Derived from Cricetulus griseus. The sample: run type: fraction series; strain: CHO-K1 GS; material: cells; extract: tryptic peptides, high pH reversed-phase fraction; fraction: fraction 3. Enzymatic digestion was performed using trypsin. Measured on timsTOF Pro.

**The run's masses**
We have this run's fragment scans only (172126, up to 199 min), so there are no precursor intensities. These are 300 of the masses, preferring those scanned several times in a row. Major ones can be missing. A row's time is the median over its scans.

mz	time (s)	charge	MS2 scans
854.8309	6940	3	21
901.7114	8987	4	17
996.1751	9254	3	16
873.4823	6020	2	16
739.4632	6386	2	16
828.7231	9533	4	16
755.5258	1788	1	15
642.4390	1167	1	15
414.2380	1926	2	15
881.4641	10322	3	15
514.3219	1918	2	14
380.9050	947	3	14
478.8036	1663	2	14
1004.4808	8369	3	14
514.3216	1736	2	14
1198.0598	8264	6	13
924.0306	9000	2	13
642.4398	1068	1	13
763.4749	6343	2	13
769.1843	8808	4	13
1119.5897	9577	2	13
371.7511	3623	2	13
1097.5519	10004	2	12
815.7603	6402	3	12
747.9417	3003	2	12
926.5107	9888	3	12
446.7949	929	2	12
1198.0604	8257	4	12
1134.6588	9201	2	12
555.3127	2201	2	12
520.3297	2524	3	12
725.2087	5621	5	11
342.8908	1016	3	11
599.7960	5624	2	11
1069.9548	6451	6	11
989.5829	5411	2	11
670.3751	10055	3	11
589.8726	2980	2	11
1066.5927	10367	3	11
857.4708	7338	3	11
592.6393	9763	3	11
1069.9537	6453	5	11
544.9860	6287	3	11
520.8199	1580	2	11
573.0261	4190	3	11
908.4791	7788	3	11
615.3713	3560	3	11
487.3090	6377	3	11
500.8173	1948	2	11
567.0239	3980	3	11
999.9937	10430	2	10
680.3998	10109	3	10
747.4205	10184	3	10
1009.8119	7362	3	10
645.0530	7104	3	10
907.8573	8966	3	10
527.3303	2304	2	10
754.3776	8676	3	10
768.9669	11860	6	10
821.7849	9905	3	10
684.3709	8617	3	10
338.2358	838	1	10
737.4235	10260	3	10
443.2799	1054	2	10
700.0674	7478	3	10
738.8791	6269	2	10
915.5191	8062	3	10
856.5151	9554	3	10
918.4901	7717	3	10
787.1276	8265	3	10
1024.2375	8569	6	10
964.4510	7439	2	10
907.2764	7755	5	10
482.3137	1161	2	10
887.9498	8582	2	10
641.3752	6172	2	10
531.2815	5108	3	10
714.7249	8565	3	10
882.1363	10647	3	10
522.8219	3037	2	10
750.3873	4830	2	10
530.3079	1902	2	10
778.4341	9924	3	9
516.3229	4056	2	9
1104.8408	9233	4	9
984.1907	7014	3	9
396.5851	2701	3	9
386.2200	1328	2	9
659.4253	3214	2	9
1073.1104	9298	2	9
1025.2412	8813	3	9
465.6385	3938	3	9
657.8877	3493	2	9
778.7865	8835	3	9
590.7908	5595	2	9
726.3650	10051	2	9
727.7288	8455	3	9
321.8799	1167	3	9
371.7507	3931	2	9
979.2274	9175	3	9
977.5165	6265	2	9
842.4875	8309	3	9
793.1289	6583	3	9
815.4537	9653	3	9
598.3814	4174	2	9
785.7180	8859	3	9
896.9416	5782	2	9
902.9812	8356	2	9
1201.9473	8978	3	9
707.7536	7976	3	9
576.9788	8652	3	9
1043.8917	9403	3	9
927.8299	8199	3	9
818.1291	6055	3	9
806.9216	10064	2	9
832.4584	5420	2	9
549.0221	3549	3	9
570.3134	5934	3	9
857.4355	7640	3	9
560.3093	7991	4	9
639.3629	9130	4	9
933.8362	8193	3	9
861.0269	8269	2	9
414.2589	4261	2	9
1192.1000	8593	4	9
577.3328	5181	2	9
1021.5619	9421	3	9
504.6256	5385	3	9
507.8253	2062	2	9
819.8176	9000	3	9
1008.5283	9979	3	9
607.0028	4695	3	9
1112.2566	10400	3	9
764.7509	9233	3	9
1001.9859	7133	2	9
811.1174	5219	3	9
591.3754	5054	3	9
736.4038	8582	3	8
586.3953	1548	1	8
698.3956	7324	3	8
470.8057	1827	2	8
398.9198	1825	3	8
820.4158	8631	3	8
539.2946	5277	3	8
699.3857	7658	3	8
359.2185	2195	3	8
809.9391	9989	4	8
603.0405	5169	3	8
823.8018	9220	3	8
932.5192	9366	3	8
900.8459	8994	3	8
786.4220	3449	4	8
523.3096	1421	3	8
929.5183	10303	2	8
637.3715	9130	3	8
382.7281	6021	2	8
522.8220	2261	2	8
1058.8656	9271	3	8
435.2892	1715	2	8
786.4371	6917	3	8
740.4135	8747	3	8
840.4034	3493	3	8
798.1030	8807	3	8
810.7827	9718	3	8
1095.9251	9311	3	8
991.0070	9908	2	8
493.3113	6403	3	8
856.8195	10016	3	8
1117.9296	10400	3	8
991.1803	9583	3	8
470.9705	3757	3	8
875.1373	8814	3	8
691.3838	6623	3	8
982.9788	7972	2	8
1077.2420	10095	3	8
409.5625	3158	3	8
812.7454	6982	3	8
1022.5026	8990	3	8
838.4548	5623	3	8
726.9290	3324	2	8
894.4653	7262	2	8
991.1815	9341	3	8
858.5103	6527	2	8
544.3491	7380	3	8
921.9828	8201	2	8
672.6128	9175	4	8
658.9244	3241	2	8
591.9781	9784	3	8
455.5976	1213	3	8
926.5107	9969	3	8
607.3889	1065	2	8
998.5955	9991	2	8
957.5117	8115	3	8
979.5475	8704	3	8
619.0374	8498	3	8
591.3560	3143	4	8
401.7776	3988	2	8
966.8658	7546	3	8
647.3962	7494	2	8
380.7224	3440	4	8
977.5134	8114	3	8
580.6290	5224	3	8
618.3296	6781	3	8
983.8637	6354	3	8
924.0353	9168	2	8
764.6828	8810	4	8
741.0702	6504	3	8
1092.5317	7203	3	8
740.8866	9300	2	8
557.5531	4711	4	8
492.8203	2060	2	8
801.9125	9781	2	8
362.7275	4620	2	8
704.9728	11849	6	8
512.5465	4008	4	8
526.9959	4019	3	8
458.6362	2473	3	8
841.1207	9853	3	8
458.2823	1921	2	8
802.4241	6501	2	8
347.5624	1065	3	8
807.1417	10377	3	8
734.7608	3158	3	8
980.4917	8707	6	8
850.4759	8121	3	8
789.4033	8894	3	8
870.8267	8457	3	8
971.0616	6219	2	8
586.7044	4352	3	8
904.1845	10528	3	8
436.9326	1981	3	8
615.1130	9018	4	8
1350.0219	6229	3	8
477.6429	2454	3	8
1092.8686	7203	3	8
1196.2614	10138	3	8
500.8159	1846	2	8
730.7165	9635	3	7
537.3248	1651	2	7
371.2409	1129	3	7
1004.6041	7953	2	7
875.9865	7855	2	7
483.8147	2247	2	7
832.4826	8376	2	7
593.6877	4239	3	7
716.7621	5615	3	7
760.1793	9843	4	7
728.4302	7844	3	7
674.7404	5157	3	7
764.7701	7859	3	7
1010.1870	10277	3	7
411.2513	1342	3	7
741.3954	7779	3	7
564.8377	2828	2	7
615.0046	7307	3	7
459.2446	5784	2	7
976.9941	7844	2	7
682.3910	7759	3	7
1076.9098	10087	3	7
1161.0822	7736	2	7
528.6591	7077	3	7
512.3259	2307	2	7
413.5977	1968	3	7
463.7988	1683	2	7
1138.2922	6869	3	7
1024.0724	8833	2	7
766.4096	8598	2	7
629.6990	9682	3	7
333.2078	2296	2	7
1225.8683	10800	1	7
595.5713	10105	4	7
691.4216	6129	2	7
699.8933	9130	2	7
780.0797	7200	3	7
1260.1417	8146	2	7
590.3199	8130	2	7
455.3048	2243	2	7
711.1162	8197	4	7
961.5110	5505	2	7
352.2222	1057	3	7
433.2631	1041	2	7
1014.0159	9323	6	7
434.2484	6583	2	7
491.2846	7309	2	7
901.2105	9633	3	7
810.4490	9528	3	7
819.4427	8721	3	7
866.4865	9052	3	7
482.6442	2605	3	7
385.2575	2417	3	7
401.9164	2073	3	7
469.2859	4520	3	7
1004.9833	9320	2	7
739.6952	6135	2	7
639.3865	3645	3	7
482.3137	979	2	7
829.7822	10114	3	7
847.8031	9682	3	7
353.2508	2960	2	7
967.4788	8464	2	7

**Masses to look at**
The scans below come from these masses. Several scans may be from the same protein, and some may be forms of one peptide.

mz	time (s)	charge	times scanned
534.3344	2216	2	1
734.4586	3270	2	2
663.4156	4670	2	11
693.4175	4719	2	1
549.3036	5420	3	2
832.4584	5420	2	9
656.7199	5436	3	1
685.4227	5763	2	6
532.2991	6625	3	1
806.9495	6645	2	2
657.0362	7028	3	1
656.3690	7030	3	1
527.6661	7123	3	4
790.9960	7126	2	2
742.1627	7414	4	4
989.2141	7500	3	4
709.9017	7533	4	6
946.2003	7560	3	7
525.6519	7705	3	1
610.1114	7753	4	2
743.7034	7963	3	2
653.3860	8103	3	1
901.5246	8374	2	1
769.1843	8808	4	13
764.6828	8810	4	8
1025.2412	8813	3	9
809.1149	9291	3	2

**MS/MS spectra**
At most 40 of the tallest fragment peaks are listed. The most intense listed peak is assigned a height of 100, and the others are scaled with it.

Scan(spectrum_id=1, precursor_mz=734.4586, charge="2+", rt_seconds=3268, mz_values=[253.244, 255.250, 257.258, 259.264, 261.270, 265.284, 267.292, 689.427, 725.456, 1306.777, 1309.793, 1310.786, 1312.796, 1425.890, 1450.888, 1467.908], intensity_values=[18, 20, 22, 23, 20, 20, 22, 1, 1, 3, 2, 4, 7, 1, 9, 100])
Assignments: {"b3": 689.427, "parent-H2O 2+": 725.456, "parent": 1467.908}
Assignment: [TMTpro]-RVESQLK[TMTpro], 0.60
From: Aspartate aminotransferase (H671_3g9301, A0A061IAK8), if the peptide is right

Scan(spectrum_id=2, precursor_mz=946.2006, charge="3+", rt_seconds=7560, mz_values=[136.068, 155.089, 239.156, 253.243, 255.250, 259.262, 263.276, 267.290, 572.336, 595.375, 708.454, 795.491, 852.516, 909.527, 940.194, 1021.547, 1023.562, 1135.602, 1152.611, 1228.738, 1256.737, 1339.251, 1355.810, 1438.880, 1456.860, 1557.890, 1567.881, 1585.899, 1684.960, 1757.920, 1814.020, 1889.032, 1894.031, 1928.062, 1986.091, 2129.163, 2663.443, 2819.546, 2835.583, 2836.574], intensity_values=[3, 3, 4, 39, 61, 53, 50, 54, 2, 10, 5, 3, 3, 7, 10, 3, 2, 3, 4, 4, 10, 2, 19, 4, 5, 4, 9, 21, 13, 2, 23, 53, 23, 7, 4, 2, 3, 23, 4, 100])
Assignments: {"b5 2+": 572.336, "y3": 595.375, "y4": 708.454, "y5": 795.491, "y6": 852.516, "y7": 909.527, "parent-H2O 3+": 940.194, "b14 2+": 1021.547, "y8": 1023.562, "y9-NH3": 1135.602, "y9": 1152.611, "b6": 1256.737, "b7": 1355.810, "b8-H2O": 1438.880, "b8": 1456.860, "b9-H2O": 1567.881, "b9": 1585.899, "b10": 1684.960, "b11": 1814.020, "b12": 1928.062, "b15": 2129.163, "parent": 2836.574}
Assignment: [TMTpro]-K[TMTpro]GADYLVTEVENGGSLGSK[TMTpro], 0.99
From: Pyruvate kinase (H671_4g13041, A0A098KXC0)

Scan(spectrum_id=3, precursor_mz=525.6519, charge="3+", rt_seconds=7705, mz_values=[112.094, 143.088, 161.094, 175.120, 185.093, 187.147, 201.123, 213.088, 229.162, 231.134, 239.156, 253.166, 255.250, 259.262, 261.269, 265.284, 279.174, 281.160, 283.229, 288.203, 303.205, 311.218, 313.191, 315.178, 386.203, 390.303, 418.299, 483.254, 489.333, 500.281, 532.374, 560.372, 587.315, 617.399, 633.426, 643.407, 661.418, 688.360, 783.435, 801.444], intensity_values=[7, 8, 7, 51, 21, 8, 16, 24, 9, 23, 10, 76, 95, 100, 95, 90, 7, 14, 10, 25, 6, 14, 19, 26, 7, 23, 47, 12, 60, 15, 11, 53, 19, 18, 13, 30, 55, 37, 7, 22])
Assignments: {"y1": 175.120, "y2": 288.203, "y3-NH3": 386.203, "a1": 390.303, "b1": 418.299, "y4-NH3": 483.254, "b2": 489.333, "y4": 500.281, "a3": 532.374, "b3": 560.372, "y5": 587.315, "a4": 633.426, "b4-H2O": 643.407, "b4": 661.418, "y6": 688.360, "y7-H2O": 783.435, "y7": 801.444}
Assignment: [TMTpro]-IAATILTSPDLR, 0.99
From: Aspartate aminotransferase (H671_3g9301, A0A061IAK8)

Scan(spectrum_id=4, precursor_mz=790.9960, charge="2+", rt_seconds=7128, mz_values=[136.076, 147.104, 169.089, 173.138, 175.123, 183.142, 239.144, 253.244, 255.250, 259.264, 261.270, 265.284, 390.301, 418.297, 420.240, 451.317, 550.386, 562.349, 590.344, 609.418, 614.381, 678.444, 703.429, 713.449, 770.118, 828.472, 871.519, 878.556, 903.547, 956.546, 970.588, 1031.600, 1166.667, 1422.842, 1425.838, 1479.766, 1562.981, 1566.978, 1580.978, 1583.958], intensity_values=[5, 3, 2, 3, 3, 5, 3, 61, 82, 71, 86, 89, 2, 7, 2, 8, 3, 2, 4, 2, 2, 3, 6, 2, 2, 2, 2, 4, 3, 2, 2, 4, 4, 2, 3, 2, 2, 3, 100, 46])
Assignments: {"b1": 420.240, "y1": 451.317, "y2": 550.386, "a3": 562.349, "b3": 590.344, "y3": 678.444, "b4": 703.429, "y5": 878.556, "b6": 903.547, "b7": 1031.600, "parent": 1580.978}
Assignment: [TMTpro]-DGLISLQVK[TMTpro], 0.80
From: Pyruvate kinase (H671_4g13041, A0A098KXC0), if the peptide is right

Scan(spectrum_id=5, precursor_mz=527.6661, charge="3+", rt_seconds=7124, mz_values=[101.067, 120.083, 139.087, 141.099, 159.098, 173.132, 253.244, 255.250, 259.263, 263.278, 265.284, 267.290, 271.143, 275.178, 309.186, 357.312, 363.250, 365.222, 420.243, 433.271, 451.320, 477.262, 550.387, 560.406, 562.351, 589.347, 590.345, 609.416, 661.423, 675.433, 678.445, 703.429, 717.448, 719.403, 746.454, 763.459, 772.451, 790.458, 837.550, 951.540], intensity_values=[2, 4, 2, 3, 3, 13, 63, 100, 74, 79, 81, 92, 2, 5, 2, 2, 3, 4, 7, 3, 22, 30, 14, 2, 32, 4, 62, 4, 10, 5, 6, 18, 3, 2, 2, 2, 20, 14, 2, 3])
Assignments: {"b1": 420.243, "y1": 451.320, "b2": 477.262, "y2": 550.387, "a3": 562.351, "b3": 590.345, "y3-NH3": 661.423, "a4": 675.433, "y3": 678.445, "b4": 703.429, "b5-H2O": 772.451, "b5": 790.458}
Assignment: [TMTpro]-DGLISLQVK[TMTpro], 0.99
From: Pyruvate kinase (H671_4g13041, A0A098KXC0)

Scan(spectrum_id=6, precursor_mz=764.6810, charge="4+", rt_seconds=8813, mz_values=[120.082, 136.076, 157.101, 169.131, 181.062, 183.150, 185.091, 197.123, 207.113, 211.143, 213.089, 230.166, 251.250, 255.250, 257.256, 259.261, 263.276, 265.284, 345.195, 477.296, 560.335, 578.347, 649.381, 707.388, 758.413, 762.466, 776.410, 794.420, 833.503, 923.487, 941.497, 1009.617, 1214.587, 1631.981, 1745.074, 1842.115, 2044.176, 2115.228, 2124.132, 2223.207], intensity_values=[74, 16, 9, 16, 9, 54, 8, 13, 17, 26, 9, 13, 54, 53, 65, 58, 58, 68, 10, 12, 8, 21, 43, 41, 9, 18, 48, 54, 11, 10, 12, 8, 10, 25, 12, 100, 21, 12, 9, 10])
Assignments: {"imm F": 120.082, "imm Y": 136.076, "internal PI-CO": 183.150, "internal DP-CO": 185.091, "internal PI": 211.143, "internal DP": 213.089, "b2": 477.296, "b3-H2O": 560.335, "b3": 578.347, "y3": 649.381, "b4": 707.388, "y4": 762.466, "b5-H2O": 776.410, "b5": 794.420, "y5": 833.503, "b6-H2O": 923.487, "b6": 941.497, "b9": 1214.587, "y12": 1631.981, "y13": 1745.074, "y14": 1842.115, "y16": 2044.176, "y17": 2115.228, "b17": 2124.132, "b18": 2223.207}
Assignment: [TMTpro]-TATESFASDPILYRPVAVALDT[Dehydrated]K[TMTpro], 0.60 / [TMTpro]-TATESFASDPILYRPVAVALD[Dehydrated]TK[TMTpro], 0.30
From: Pyruvate kinase (H671_4g13041, A0A098KXC0)

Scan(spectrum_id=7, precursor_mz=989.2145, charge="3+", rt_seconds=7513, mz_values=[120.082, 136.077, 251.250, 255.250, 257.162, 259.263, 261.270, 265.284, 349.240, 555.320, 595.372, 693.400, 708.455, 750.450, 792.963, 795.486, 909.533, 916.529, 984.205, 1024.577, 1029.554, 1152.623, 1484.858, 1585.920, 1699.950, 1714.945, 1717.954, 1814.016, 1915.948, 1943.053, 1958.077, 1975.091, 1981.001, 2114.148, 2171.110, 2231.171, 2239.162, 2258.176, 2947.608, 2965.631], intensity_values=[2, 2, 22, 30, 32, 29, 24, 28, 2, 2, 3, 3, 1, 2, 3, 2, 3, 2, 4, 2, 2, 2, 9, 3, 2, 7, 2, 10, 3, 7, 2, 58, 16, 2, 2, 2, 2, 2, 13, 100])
Against scan 2, this peptide measures about 129.04 Da heavier. Recurring here: scan 2's y3, y4, y5, y7 and y9. Shifted by that mass: that scan's b7 to 1484.858 (b8 here), b8 to 1585.920 (b9 here), b9 to 1714.945 (b10 here), b10 to 1814.016 (b11 here), b11 to 1943.053 (b12 here).
Assignments: {"imm Y": 136.077, "b5 2+": 555.320, "y3": 595.372, "b7 2+": 693.400, "y4": 708.455, "y5": 795.486, "y7": 909.533, "y9": 1152.623, "b8": 1484.858, "b9": 1585.920, "b10": 1714.945, "b11": 1814.016, "b12": 1943.053, "b14": 2114.148, "b16": 2258.176, "parent": 2965.631}
Assignment: [TMTpro]-EK[TMTpro]GADYLVTEVENGGSLGSK[TMTpro], 0.90
From: Pyruvate kinase (H671_4g13041, A0A098KXC0)

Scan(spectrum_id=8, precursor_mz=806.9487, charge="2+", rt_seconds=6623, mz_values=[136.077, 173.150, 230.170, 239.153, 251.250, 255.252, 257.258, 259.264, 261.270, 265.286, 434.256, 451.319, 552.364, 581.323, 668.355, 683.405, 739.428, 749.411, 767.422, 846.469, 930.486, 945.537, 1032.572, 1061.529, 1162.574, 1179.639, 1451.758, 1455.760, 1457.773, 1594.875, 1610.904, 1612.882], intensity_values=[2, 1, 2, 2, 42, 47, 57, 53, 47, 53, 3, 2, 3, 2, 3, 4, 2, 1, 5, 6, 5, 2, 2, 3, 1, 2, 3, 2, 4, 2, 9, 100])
Assignments: {"imm Y": 136.077, "b1": 434.256, "y1": 451.319, "y2": 552.364, "b2": 581.323, "b3": 668.355, "y3": 683.405, "a4": 739.428, "b4-H2O": 749.411, "b4": 767.422, "y4": 846.469, "b5": 930.486, "y5": 945.537, "y6": 1032.572, "b6": 1061.529, "b7": 1162.574, "y7": 1179.639, "parent": 1612.882}
Assignment: [TMTpro]-EFSVYMTK[TMTpro], 0.90
From: Aspartate aminotransferase (H671_3g9301, A0A061IAK8)

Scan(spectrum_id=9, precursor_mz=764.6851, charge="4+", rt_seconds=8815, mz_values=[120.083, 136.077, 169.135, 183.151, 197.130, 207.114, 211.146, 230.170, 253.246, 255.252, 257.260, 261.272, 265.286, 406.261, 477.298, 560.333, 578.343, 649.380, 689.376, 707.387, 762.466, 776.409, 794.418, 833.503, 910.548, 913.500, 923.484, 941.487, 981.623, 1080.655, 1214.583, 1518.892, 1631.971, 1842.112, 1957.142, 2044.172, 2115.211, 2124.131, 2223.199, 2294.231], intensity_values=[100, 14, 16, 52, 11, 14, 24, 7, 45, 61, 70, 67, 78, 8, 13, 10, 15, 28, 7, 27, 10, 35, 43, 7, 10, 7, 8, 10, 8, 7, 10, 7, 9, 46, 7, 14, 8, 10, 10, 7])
Assignments: {"imm Y": 136.077, "internal PV-CO": 169.135, "internal PV": 197.130, "b1": 406.261, "b2": 477.298, "b3-H2O": 560.333, "b3": 578.343, "y3": 649.380, "b4-H2O": 689.376, "b4": 707.387, "y4": 762.466, "b5-H2O": 776.409, "b5": 794.418, "y5": 833.503, "b6-H2O": 923.484, "b6": 941.487, "b9": 1214.583, "y11": 1518.892, "y12": 1631.971, "y14": 1842.112, "y15": 1957.142, "y16": 2044.172, "y17": 2115.211, "b17": 2124.131, "b18": 2223.199, "b19": 2294.231}
Assignment: [TMTpro]-TATESFASDPILYRPVAVALDT[Dehydrated]K[TMTpro], 0.60 / [TMTpro]-TATESFASDPILYRPVAVALD[Dehydrated]TK[TMTpro], 0.30
From: Pyruvate kinase (H671_4g13041, A0A098KXC0)

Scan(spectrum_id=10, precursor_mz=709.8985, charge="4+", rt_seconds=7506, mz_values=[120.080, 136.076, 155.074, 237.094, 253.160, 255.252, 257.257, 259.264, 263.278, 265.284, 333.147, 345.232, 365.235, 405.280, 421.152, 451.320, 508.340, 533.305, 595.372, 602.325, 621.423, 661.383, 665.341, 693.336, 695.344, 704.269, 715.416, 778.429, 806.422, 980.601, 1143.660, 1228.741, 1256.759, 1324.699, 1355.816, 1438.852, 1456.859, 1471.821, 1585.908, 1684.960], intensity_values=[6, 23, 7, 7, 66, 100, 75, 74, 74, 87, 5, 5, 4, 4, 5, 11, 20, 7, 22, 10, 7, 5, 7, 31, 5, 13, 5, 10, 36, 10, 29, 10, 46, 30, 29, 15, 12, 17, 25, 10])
The same neutral mass as scan 2, in a different charge state. Shared peaks include scan 2's b6, b7, b8, b9, b10 and y3.
Assignments: {"imm Y": 136.076, "y1": 451.320, "y3": 595.372, "b4": 980.601, "b5": 1143.660, "b6": 1256.759, "b7": 1355.816, "b8-H2O": 1438.852, "b8": 1456.859, "b9": 1585.908, "b10": 1684.960}
Assignment: [TMTpro]-K[TMTpro]GADYLVTEVENGGSLGSK[TMTpro], 0.98
From: Pyruvate kinase (H671_4g13041, A0A098KXC0)

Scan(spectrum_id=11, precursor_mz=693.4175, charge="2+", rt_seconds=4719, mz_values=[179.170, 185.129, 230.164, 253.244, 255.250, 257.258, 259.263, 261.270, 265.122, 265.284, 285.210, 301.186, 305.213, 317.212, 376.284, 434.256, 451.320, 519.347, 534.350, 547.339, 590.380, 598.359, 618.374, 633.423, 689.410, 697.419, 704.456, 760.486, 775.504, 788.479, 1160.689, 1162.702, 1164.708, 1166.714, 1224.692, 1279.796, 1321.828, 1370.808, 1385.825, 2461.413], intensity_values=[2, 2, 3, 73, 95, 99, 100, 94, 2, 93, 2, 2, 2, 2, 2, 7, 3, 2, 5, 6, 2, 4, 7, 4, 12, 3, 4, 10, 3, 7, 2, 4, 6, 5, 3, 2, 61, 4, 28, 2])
Assignments: {"tag ion": 305.213, "b1": 434.256, "y1": 451.320, "a2": 519.347, "b2": 547.339, "a3": 590.380, "y2": 598.359, "b3": 618.374, "y3-CH4SO": 633.423, "b4": 689.410, "y3": 697.419, "y4-CH4SO": 704.456, "a5": 760.486, "b5": 788.479, "parent": 1385.825}
Assignment: [TMTpro]-EIAAVM[Oxidation]K[TMTpro], 0.90
From: Aspartate aminotransferase (H671_3g9301, A0A061IAK8)

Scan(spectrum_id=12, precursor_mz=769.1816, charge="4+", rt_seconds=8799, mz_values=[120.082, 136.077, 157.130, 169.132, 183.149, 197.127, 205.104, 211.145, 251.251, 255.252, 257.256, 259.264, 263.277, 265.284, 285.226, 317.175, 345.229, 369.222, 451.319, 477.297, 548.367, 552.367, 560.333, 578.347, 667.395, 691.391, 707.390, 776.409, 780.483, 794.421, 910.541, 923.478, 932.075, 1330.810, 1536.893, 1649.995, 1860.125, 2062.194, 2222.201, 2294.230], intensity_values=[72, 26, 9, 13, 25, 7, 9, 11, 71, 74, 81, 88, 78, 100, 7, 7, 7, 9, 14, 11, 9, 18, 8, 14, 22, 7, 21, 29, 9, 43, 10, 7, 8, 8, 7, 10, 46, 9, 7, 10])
Assignments: {"imm F": 120.082, "imm Y": 136.077, "y1": 451.319, "b2": 477.297, "y2": 552.367, "b3-H2O": 560.333, "b3": 578.347, "y3": 667.395, "b4": 707.390, "b5-H2O": 776.409, "y4": 780.483, "b5": 794.421, "b6-H2O": 923.478, "y11": 1536.893, "y12": 1649.995, "y14": 1860.125, "y16": 2062.194, "b19": 2294.230}
Assignment: [TMTpro]-TATESFASDPILYRPVAVALDTK[TMTpro], 0.99
From: Pyruvate kinase (H671_4g13041, A0A098KXC0)

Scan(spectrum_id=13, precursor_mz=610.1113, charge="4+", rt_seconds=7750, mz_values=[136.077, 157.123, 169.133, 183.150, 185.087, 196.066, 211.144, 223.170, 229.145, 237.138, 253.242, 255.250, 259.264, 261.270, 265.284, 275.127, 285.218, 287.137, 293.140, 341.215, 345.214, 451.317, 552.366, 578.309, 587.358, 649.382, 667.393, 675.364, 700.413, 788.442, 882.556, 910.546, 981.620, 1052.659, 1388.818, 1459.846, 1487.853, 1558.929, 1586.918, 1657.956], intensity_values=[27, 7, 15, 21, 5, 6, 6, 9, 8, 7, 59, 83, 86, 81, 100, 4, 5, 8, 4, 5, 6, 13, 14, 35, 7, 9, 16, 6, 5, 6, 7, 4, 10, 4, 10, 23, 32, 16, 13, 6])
Relative to scan 12, the neutral mass is about 636.28 Da lighter. Recurring here: scan 12's y1, y2 and y3. Shifted by that mass: scan 12's b19 to 1657.956 (b13 here).
Assignments: {"imm Y": 136.077, "internal VAVA": 341.215, "y1": 451.317, "y2": 552.366, "b3": 578.309, "y3-H2O": 649.382, "y3": 667.393, "b4": 675.364, "b5": 788.442, "a11": 1459.846, "b11": 1487.853, "a12": 1558.929, "b12": 1586.918, "b13": 1657.956}
Assignment: [TMTpro]-ASDPILYRPVAVALDTK[TMTpro], 0.99
From: Pyruvate kinase (H671_4g13041, A0A098KXC0)

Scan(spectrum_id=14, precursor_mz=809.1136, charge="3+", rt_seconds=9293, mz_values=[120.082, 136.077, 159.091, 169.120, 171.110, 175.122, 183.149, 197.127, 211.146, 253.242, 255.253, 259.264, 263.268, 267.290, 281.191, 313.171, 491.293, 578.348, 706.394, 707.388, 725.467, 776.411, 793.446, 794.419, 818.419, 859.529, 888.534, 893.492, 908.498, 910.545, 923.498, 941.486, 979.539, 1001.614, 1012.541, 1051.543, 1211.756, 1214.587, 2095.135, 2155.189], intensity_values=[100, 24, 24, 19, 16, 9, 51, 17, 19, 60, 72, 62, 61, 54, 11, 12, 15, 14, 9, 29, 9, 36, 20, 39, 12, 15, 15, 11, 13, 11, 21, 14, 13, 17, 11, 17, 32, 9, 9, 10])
Relative to scan 12, the neutral mass is about 648.38 Da lighter. Shared peaks include scan 12's b3, b4 and b5. Moved by the same mass: that scan's y11 to 888.534 (y8 here), y12 to 1001.614 (y9 here), y14 to 1211.756 (y11 here).
Assignments: {"imm F": 120.082, "imm Y": 136.077, "b3": 578.348, "b4": 707.388, "y7": 725.467, "b5-H2O": 776.411, "b5": 794.419, "y8": 888.534, "b6": 941.486, "y9": 1001.614, "b7": 1012.541, "y11": 1211.756, "b9": 1214.587}
Assignment: [TMTpro]-TATESFASDPILYRPVAVAL, 0.90
From: Pyruvate kinase (H671_4g13041, A0A098KXC0)

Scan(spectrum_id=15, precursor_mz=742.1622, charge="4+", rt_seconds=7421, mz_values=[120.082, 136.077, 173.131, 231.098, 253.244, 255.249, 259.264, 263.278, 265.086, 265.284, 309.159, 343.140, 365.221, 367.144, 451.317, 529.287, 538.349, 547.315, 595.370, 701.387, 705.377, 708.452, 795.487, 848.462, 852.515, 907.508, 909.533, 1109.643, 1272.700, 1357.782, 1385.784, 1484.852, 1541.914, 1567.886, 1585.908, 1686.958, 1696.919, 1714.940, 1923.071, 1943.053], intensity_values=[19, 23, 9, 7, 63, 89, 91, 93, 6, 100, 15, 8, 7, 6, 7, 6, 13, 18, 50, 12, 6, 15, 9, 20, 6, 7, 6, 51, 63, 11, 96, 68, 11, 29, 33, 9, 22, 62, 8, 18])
Same neutral mass as scan 7, at another charge, but 2 min earlier. The peaks in common include scan 7's b8, b9, b10, b12, y3, y4, y5 and y7.
Assignments: {"imm Y": 136.077, "internal TE": 231.098, "y1": 451.317, "y2": 538.349, "y3": 595.370, "y4": 708.452, "y5": 795.487, "b11 2+": 907.508, "y7": 909.533, "b5": 1109.643, "b6": 1272.700, "a7": 1357.782, "b7": 1385.784, "b8": 1484.852, "b9-H2O": 1567.886, "b9": 1585.908, "b10-H2O": 1696.919, "b10": 1714.940, "b12": 1943.053}
Assignment: [TMTpro]-EK[TMTpro]GADYLVTEVENGGSLGSK[TMTpro], 0.99
From: Pyruvate kinase (H671_4g13041, A0A098KXC0)

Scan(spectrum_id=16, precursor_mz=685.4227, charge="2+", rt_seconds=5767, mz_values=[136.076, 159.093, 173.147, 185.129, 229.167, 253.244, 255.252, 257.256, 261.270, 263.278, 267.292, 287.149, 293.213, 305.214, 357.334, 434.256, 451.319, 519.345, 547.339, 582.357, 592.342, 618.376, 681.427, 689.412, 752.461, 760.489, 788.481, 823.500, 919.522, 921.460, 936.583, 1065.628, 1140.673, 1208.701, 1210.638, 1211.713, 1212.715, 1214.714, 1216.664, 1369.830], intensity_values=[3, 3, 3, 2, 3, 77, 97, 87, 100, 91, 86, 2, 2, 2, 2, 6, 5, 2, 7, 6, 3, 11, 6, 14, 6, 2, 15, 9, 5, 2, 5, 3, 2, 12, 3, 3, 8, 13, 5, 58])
Against scan 11, this peptide measures about 15.99 Da lighter. Shared peaks include scan 11's b1, b2, b3, b4, b5 and y1. Moved by the same mass: that scan's y2 to 582.357, y3 to 681.427.
Assignments: {"tag ion": 305.214, "b1": 434.256, "y1": 451.319, "a2": 519.345, "b2": 547.339, "y2": 582.357, "b3": 618.376, "y3": 681.427, "b4": 689.412, "y4": 752.461, "a5": 760.489, "b5": 788.481, "y5": 823.500, "b6": 919.522, "y6": 936.583, "parent": 1369.830}
Assignment: [TMTpro]-EIAAVMK[TMTpro], 0.90
From: Aspartate aminotransferase (H671_3g9301, A0A061IAK8)

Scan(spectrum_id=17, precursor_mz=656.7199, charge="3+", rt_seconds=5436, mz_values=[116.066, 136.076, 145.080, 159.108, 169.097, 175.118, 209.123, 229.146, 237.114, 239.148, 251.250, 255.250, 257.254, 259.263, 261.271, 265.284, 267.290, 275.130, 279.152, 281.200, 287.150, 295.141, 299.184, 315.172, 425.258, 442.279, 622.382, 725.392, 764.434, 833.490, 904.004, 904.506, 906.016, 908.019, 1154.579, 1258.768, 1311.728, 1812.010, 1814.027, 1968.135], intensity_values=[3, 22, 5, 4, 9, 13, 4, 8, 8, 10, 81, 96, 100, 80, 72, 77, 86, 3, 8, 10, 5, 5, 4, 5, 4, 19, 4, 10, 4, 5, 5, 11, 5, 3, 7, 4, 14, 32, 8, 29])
Assignments: {"imm Y": 136.076, "y1": 175.118, "y5 2+": 279.152, "y4-NH3": 425.258, "y4": 442.279, "b5 2+": 622.382, "y7": 725.392, "y9": 1258.768, "parent": 1968.135}
Assignment: [TMTpro]-YLETK[TMTpro]PADLGPR, 0.90
From: tRNA-dihydrouridine(47) synthase [NAD(P)(+)] (Dus3l, A0A9J7FZ33)

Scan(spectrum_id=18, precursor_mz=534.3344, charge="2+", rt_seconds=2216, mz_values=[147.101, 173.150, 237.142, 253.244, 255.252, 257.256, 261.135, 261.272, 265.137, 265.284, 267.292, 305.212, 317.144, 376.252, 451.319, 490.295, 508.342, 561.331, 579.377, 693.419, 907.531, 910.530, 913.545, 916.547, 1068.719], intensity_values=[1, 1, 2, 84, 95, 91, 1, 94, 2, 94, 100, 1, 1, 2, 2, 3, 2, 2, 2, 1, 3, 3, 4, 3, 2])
Assignments: -
Assignment: no reliable match

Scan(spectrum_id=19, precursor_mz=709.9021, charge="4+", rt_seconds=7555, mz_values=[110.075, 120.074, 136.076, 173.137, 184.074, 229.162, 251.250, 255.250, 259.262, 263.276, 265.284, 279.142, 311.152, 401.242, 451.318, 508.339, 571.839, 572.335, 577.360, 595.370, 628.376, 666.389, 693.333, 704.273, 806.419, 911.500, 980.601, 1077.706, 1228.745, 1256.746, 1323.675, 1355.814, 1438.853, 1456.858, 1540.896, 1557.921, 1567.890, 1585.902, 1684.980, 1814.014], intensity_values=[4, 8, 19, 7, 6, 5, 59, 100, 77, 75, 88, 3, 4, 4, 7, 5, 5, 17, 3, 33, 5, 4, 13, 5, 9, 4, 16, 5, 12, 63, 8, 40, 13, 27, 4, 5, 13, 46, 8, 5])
The same neutral mass as scan 2, in a different charge state and at about the same time. The peaks in common include scan 2's b5 2+, b6, b7, b8, b9, b10, b11 and y3.
Assignments: {"imm Y": 136.076, "y1": 451.318, "b5 2+": 572.335, "y3-H2O": 577.360, "y3": 595.370, "b4": 980.601, "a6": 1228.745, "b6": 1256.746, "b7": 1355.814, "b8-H2O": 1438.853, "b8": 1456.858, "b9-H2O": 1567.890, "b9": 1585.902, "b10": 1684.980, "b11": 1814.014}
Assignment: [TMTpro]-K[TMTpro]GADYLVTEVENGGSLGSK[TMTpro], 0.98
From: Pyruvate kinase (H671_4g13041, A0A098KXC0)

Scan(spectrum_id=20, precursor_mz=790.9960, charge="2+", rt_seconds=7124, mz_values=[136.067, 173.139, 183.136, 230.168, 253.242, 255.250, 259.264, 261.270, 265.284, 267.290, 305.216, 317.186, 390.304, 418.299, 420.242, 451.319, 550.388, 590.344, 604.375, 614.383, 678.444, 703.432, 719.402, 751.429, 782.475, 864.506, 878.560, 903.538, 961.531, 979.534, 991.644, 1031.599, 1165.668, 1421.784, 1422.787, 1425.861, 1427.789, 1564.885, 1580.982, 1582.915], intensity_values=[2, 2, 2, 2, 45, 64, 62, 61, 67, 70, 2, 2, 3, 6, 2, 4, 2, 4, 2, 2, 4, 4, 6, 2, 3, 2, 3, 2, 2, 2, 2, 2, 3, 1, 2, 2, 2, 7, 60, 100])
The same neutral mass as scan 5, at another charge and at about the same time. The peaks in common include that scan's b1, b3, b4, y1, y2 and y3.
Assignments: {"tag ion": 305.216, "b1": 420.242, "y1": 451.319, "y2": 550.388, "b3": 590.344, "y3": 678.444, "b4": 703.432, "parent-NH3 2+": 782.475, "y5": 878.560, "b6": 903.538, "y6": 991.644, "b7": 1031.599, "parent": 1580.982}
Assignment: [TMTpro]-DGLISLQVK[TMTpro], 0.70
From: Pyruvate kinase (H671_4g13041, A0A098KXC0), if the peptide is right

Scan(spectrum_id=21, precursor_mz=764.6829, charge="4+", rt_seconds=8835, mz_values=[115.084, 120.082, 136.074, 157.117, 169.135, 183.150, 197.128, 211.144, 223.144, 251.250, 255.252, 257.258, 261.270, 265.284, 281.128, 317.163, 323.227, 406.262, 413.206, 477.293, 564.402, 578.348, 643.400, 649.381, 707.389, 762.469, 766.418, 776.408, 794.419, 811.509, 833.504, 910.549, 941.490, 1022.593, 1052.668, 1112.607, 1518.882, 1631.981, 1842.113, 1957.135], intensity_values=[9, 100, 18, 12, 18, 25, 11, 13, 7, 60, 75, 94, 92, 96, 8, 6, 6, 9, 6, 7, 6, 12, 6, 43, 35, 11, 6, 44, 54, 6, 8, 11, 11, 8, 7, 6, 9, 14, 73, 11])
Compared with scan 12, this peptide measures about 17.99 Da lighter. The peaks in common include that scan's b2, b3, b4 and b5. Moved by the same mass: scan 12's y11 to 1518.882, y12 to 1631.981, y14 to 1842.113.
Assignments: {"imm F": 120.082, "imm Y": 136.074, "internal PV-CO": 169.135, "internal PI-CO": 183.150, "internal PV": 197.128, "internal PI": 211.144, "b1": 406.262, "internal SDPI": 413.206, "b2": 477.293, "b3": 578.348, "y3": 649.381, "b4": 707.389, "y4": 762.469, "b5-H2O": 776.408, "b5": 794.419, "y5": 833.504, "b6": 941.490, "y16 2+": 1022.593, "y11": 1518.882, "y12": 1631.981, "y14": 1842.113, "y15": 1957.135}
Assignment: [TMTpro]-TATESFASDPILYRPVAVALDT[Dehydrated]K[TMTpro], 0.60 / [TMTpro]-TATESFASDPILYRPVAVALD[Dehydrated]TK[TMTpro], 0.30
From: Pyruvate kinase (H671_4g13041, A0A098KXC0)

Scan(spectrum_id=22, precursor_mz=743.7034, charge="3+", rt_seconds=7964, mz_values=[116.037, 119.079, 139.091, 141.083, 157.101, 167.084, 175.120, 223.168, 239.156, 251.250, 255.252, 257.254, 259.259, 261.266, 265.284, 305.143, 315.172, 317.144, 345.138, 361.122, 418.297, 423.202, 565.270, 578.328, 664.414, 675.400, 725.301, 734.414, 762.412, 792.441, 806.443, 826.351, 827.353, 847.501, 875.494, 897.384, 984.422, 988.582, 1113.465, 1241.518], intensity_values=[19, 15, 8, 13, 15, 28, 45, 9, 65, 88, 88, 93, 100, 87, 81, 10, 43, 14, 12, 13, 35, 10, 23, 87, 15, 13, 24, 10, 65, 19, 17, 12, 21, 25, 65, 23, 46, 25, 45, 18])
Assignments: {"y1": 175.120, "internal QES": 345.138, "b1": 418.297, "y5": 565.270, "b2": 578.328, "y6": 725.301, "a4": 734.414, "b4": 762.412, "y7": 826.351, "a5": 847.501, "b5": 875.494, "y8": 897.384, "y9": 984.422, "b6": 988.582, "y10": 1113.465, "y11": 1241.518}
Assignment: [TMTpro]-LC[Carbamidomethyl]PSLLQESATC[Carbamidomethyl]AFGDR, 0.99
From: tRNA-dihydrouridine(47) synthase [NAD(P)(+)] (Dus3l, A0A9J7FZ33)

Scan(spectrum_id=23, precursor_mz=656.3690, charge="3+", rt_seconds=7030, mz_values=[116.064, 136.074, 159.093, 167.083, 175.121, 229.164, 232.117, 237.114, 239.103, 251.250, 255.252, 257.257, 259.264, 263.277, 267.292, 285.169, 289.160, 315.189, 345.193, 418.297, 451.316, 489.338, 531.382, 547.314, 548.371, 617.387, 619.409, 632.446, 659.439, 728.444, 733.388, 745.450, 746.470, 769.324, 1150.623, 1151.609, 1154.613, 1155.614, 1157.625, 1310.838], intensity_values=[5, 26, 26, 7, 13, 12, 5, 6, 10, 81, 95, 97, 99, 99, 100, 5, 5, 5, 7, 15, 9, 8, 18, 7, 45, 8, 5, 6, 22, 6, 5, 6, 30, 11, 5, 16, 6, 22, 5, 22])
Assignments: {"b1": 418.297, "y1": 451.316, "b2": 531.382, "y2": 548.371, "y3": 619.409, "b3": 659.439, "b4": 746.470}
Assignment: [TMTpro]-LLQSPC[Carbamidomethyl]VDMAPK[TMTpro], 0.90
From: Aspartate aminotransferase (H671_3g9301, A0A061IAK8)

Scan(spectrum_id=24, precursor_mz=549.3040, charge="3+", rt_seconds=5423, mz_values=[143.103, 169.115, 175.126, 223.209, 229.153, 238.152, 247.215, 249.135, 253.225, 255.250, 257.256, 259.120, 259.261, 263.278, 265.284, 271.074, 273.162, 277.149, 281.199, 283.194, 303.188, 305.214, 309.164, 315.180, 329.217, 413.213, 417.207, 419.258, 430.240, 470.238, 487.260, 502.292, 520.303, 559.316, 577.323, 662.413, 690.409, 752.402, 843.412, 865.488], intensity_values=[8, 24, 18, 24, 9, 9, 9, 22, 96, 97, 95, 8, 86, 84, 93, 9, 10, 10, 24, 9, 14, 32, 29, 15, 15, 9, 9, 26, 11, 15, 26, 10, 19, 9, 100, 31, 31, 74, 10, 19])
Assignments: -
Assignment: no peptide assigned

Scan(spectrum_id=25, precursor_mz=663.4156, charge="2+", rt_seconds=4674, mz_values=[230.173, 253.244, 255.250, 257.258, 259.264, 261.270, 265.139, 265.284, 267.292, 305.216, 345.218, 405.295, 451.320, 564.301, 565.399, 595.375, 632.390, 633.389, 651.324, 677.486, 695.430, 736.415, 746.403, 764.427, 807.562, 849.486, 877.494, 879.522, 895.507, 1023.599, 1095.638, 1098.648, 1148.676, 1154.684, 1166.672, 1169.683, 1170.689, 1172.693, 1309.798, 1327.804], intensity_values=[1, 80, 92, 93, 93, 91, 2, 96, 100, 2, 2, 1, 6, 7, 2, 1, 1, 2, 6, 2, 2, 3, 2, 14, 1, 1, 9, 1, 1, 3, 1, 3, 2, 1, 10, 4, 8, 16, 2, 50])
Assignments: {"tag ion": 305.216, "y1": 451.320, "y3": 595.375, "b3": 632.390}
Assignment: [TMTpro]-VVEVGSK[TMTpro], 0.90
From: Pyruvate kinase (H671_4g13041, A0A098KXC0)

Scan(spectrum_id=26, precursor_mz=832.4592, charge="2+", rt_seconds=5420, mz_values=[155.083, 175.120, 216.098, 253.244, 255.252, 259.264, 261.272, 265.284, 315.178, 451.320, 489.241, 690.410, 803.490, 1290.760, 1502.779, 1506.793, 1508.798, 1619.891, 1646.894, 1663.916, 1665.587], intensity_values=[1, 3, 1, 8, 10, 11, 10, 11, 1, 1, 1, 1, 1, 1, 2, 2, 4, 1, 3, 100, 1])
Assignments: {"y1": 175.120, "y3-H2O": 315.178, "b4": 690.410, "b5": 803.490, "parent": 1663.916}
Assignment: [TMTpro]-NTGIIC[Carbamidomethyl]TIGPASR, 0.90
From: Pyruvate kinase (H671_4g13041, A0A098KXC0)

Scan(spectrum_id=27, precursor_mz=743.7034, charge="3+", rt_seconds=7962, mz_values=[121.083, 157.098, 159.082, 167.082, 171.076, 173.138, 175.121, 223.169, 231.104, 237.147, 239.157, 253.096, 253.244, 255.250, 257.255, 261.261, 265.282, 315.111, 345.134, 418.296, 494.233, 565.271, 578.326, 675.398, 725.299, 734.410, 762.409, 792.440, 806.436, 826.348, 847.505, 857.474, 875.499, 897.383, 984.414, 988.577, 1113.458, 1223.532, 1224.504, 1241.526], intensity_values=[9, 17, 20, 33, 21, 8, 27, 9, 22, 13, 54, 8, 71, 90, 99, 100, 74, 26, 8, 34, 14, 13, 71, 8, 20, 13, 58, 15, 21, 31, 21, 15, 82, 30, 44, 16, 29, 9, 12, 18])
The same precursor as scan 22 and at about the same time. Recurring here: scan 22's b6, y5, y6, y7, y8, y9, y10 and y11.
Assignments: {"b1": 418.296, "y4": 494.233, "y5": 565.271, "b2": 578.326, "y6": 725.299, "a4": 734.410, "b4": 762.409, "y7": 826.348, "b5": 875.499, "y8": 897.383, "y9": 984.414, "b6": 988.577, "y10": 1113.458, "y11": 1241.526}
Assignment: [TMTpro]-LC[Carbamidomethyl]PSLLQESATC[Carbamidomethyl]AFGDR, 0.99
From: tRNA-dihydrouridine(47) synthase [NAD(P)(+)] (Dus3l, A0A9J7FZ33)

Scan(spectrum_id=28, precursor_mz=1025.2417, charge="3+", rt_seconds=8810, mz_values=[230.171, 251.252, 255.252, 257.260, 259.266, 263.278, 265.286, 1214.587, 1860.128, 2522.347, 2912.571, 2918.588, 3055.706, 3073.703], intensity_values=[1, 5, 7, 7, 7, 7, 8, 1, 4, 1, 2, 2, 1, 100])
Assignments: {"b9": 1214.587, "y14": 1860.128, "b21": 2522.347, "parent": 3073.703}
Assignment: [TMTpro]-TATESFASDPILYRPVAVALDTK[TMTpro], 0.60
From: Pyruvate kinase (H671_4g13041, A0A098KXC0), if the peptide is right

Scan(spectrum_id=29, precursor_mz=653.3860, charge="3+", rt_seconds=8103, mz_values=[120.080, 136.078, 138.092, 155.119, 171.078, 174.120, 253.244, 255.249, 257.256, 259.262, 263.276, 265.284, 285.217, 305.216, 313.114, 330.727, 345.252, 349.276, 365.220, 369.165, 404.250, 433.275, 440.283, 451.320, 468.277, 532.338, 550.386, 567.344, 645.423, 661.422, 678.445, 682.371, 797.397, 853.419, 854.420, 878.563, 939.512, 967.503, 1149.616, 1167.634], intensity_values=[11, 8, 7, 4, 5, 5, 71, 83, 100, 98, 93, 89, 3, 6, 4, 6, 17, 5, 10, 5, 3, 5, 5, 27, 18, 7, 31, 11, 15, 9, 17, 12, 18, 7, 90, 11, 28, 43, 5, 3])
Compared with scan 5, the neutral mass is about 377.16 Da heavier. Recurring here: that scan's y1, y2 and y3. Moved by the same mass: scan 5's b1 to 797.397 (b4 here), b2 to 854.420 (b5 here), b3 to 967.503 (b6 here).
Assignments: {"tag ion": 305.216, "a1": 440.283, "y1": 451.320, "b1": 468.277, "y2": 550.386, "b2": 567.344, "y3-NH3": 661.422, "y3": 678.445, "b3": 682.371, "b4": 797.397, "b5": 854.420, "y5": 878.563, "a6": 939.512, "b6": 967.503, "b8-H2O": 1149.616}
Assignment: [TMTpro]-YVDDGLISLQVK[TMTpro], 0.99
From: Pyruvate kinase (H671_4g13041, A0A098KXC0)

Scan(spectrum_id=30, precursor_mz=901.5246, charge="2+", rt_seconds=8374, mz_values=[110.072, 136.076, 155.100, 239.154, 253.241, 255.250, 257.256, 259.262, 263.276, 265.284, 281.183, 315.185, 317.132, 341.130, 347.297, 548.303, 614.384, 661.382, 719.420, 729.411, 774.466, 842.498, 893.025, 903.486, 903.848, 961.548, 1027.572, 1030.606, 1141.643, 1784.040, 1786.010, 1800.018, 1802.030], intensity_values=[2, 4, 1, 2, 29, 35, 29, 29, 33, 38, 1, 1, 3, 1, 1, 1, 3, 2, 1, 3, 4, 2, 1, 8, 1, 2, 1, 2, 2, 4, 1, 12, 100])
Assignments: {"imm Y": 136.076, "b2": 548.303, "y2": 614.384, "b3": 661.382, "y3": 729.411, "b4": 774.466, "y4": 842.498, "parent-NH3 2+": 893.025, "y6": 1141.643, "parent": 1802.030}
Assignment: [TMTpro]-ENILWLDYK[TMTpro], 0.85
From: Pyruvate kinase (H671_4g13041, A0A098KXC0)

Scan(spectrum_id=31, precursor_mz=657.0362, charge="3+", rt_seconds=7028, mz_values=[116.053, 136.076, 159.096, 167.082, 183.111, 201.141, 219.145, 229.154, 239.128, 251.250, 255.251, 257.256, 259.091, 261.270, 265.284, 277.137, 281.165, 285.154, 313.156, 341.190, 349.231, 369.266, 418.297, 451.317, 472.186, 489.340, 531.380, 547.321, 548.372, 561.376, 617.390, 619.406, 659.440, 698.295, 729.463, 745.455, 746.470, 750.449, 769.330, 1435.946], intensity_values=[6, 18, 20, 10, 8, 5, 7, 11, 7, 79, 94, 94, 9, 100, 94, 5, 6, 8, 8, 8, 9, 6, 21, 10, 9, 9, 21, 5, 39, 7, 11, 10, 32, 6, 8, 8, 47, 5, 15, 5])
Assignments: {"b1": 418.297, "y1": 451.317, "internal PC[Carbamidomethyl]VD": 472.186, "b2": 531.380, "y2": 548.372, "y3": 619.406, "b3": 659.440, "b4": 746.470, "y4": 750.449}
Assignment: [TMTpro]-LLQSPC[Carbamidomethyl]VDMAPK[TMTpro] selected as M+2, 0.99
From: Aspartate aminotransferase (H671_3g9301, A0A061IAK8)

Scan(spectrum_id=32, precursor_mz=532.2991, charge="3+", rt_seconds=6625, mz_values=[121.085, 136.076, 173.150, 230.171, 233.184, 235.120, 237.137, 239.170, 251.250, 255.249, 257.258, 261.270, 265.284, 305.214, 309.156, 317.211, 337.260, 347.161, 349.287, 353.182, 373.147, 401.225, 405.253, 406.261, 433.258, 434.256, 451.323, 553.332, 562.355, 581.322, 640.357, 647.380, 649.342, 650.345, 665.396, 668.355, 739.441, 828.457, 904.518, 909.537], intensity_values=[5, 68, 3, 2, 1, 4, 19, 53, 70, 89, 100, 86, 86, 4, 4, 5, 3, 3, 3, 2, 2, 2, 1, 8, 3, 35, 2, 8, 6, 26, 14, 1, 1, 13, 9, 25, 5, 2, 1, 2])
Compared with scan 8, the neutral mass is about 18.01 Da lighter. The peaks in common include scan 8's b1, b2, b3 and y1. Shifted by that mass: that scan's y3 to 665.396, y4 to 828.457.
Assignments: {"imm Y": 136.076, "tag ion": 305.214, "a1": 406.261, "b1": 434.256, "y1": 451.323, "a2": 553.332, "b2": 581.322, "a3": 640.357, "y3-H2O": 647.380, "b3-H2O": 650.345, "y3": 665.396, "b3": 668.355, "y4": 828.457}
Assignment: [TMTpro]-EFSVYMT[Dehydrated]K[TMTpro], 0.85
From: Aspartate aminotransferase (H671_3g9301, A0A061IAK8)

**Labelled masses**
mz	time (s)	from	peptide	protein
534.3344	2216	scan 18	unlabelled	-
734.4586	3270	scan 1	[TMTpro]-RVESQLK[TMTpro] (uncertain)	Aspartate aminotransferase (A0A061IAK8), if the peptide is right
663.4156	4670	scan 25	[TMTpro]-VVEVGSK[TMTpro]	Pyruvate kinase (A0A098KXC0)
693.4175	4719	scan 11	[TMTpro]-EIAAVM[Oxidation]K[TMTpro]	Aspartate aminotransferase (A0A061IAK8)
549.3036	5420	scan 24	unlabelled	-
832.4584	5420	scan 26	[TMTpro]-NTGIIC[Carbamidomethyl]TIGPASR	Pyruvate kinase (A0A098KXC0)
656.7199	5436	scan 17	[TMTpro]-YLETK[TMTpro]PADLGPR	Dus3l
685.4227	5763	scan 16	[TMTpro]-EIAAVMK[TMTpro]	Aspartate aminotransferase (A0A061IAK8)
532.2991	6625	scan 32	[TMTpro]-EFSVYMT[Dehydrated]K[TMTpro]	Aspartate aminotransferase (A0A061IAK8)
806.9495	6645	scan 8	[TMTpro]-EFSVYMTK[TMTpro]	Aspartate aminotransferase (A0A061IAK8)
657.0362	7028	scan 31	[TMTpro]-LLQSPC[Carbamidomethyl]VDMAPK[TMTpro] selected as M+2	Aspartate aminotransferase (A0A061IAK8)
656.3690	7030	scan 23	[TMTpro]-LLQSPC[Carbamidomethyl]VDMAPK[TMTpro]	Aspartate aminotransferase (A0A061IAK8)
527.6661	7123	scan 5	[TMTpro]-DGLISLQVK[TMTpro]	Pyruvate kinase (A0A098KXC0)
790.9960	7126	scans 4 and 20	[TMTpro]-DGLISLQVK[TMTpro] (uncertain)	Pyruvate kinase (A0A098KXC0), if the peptide is right
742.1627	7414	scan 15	[TMTpro]-EK[TMTpro]GADYLVTEVENGGSLGSK[TMTpro]	Pyruvate kinase (A0A098KXC0)
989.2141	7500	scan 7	[TMTpro]-EK[TMTpro]GADYLVTEVENGGSLGSK[TMTpro]	Pyruvate kinase (A0A098KXC0)
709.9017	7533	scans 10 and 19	[TMTpro]-K[TMTpro]GADYLVTEVENGGSLGSK[TMTpro]	Pyruvate kinase (A0A098KXC0)
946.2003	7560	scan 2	[TMTpro]-K[TMTpro]GADYLVTEVENGGSLGSK[TMTpro]	Pyruvate kinase (A0A098KXC0)
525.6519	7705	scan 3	[TMTpro]-IAATILTSPDLR	Aspartate aminotransferase (A0A061IAK8)
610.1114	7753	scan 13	[TMTpro]-ASDPILYRPVAVALDTK[TMTpro]	Pyruvate kinase (A0A098KXC0)
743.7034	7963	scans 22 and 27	[TMTpro]-LC[Carbamidomethyl]PSLLQESATC[Carbamidomethyl]AFGDR	Dus3l
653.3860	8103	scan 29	[TMTpro]-YVDDGLISLQVK[TMTpro]	Pyruvate kinase (A0A098KXC0)
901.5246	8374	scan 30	[TMTpro]-ENILWLDYK[TMTpro]	Pyruvate kinase (A0A098KXC0)
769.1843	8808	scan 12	[TMTpro]-TATESFASDPILYRPVAVALDTK[TMTpro]	Pyruvate kinase (A0A098KXC0)
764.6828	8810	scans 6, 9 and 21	[TMTpro]-TATESFASDPILYRPVAVALDT[Dehydrated]K[TMTpro] (site uncertain)	Pyruvate kinase (A0A098KXC0)
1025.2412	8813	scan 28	[TMTpro]-TATESFASDPILYRPVAVALDTK[TMTpro] (uncertain)	Pyruvate kinase (A0A098KXC0), if the peptide is right
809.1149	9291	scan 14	[TMTpro]-TATESFASDPILYRPVAVAL	Pyruvate kinase (A0A098KXC0)

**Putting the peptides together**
- Scans 2, 5, 6, 7, 9, 10, 12, 13, 14, 15, 19, 21, 25, 26, 29 and 30: 10 peptides of Pyruvate kinase (H671_4g13041, A0A098KXC0). These scans cover residues 150-162, 199-221, 260-268, 273-279 and 281-312 of its 745 residues. Scans 4, 20 and 28 may belong here too.
- Scans 3, 8, 11, 16, 23, 31 and 32: 4 peptides of Aspartate aminotransferase (H671_3g9301, A0A061IAK8). These scans cover residues 228-234, 326-337, 397-404 and 467-478 of its 905 residues. Scan 1 may belong here too.
- Scans 17, 22 and 27: 2 peptides of tRNA-dihydrouridine(47) synthase [NAD(P)(+)] (Dus3l, A0A9J7FZ33). These scans cover residues 122-138 and 148-159 of its 697 residues.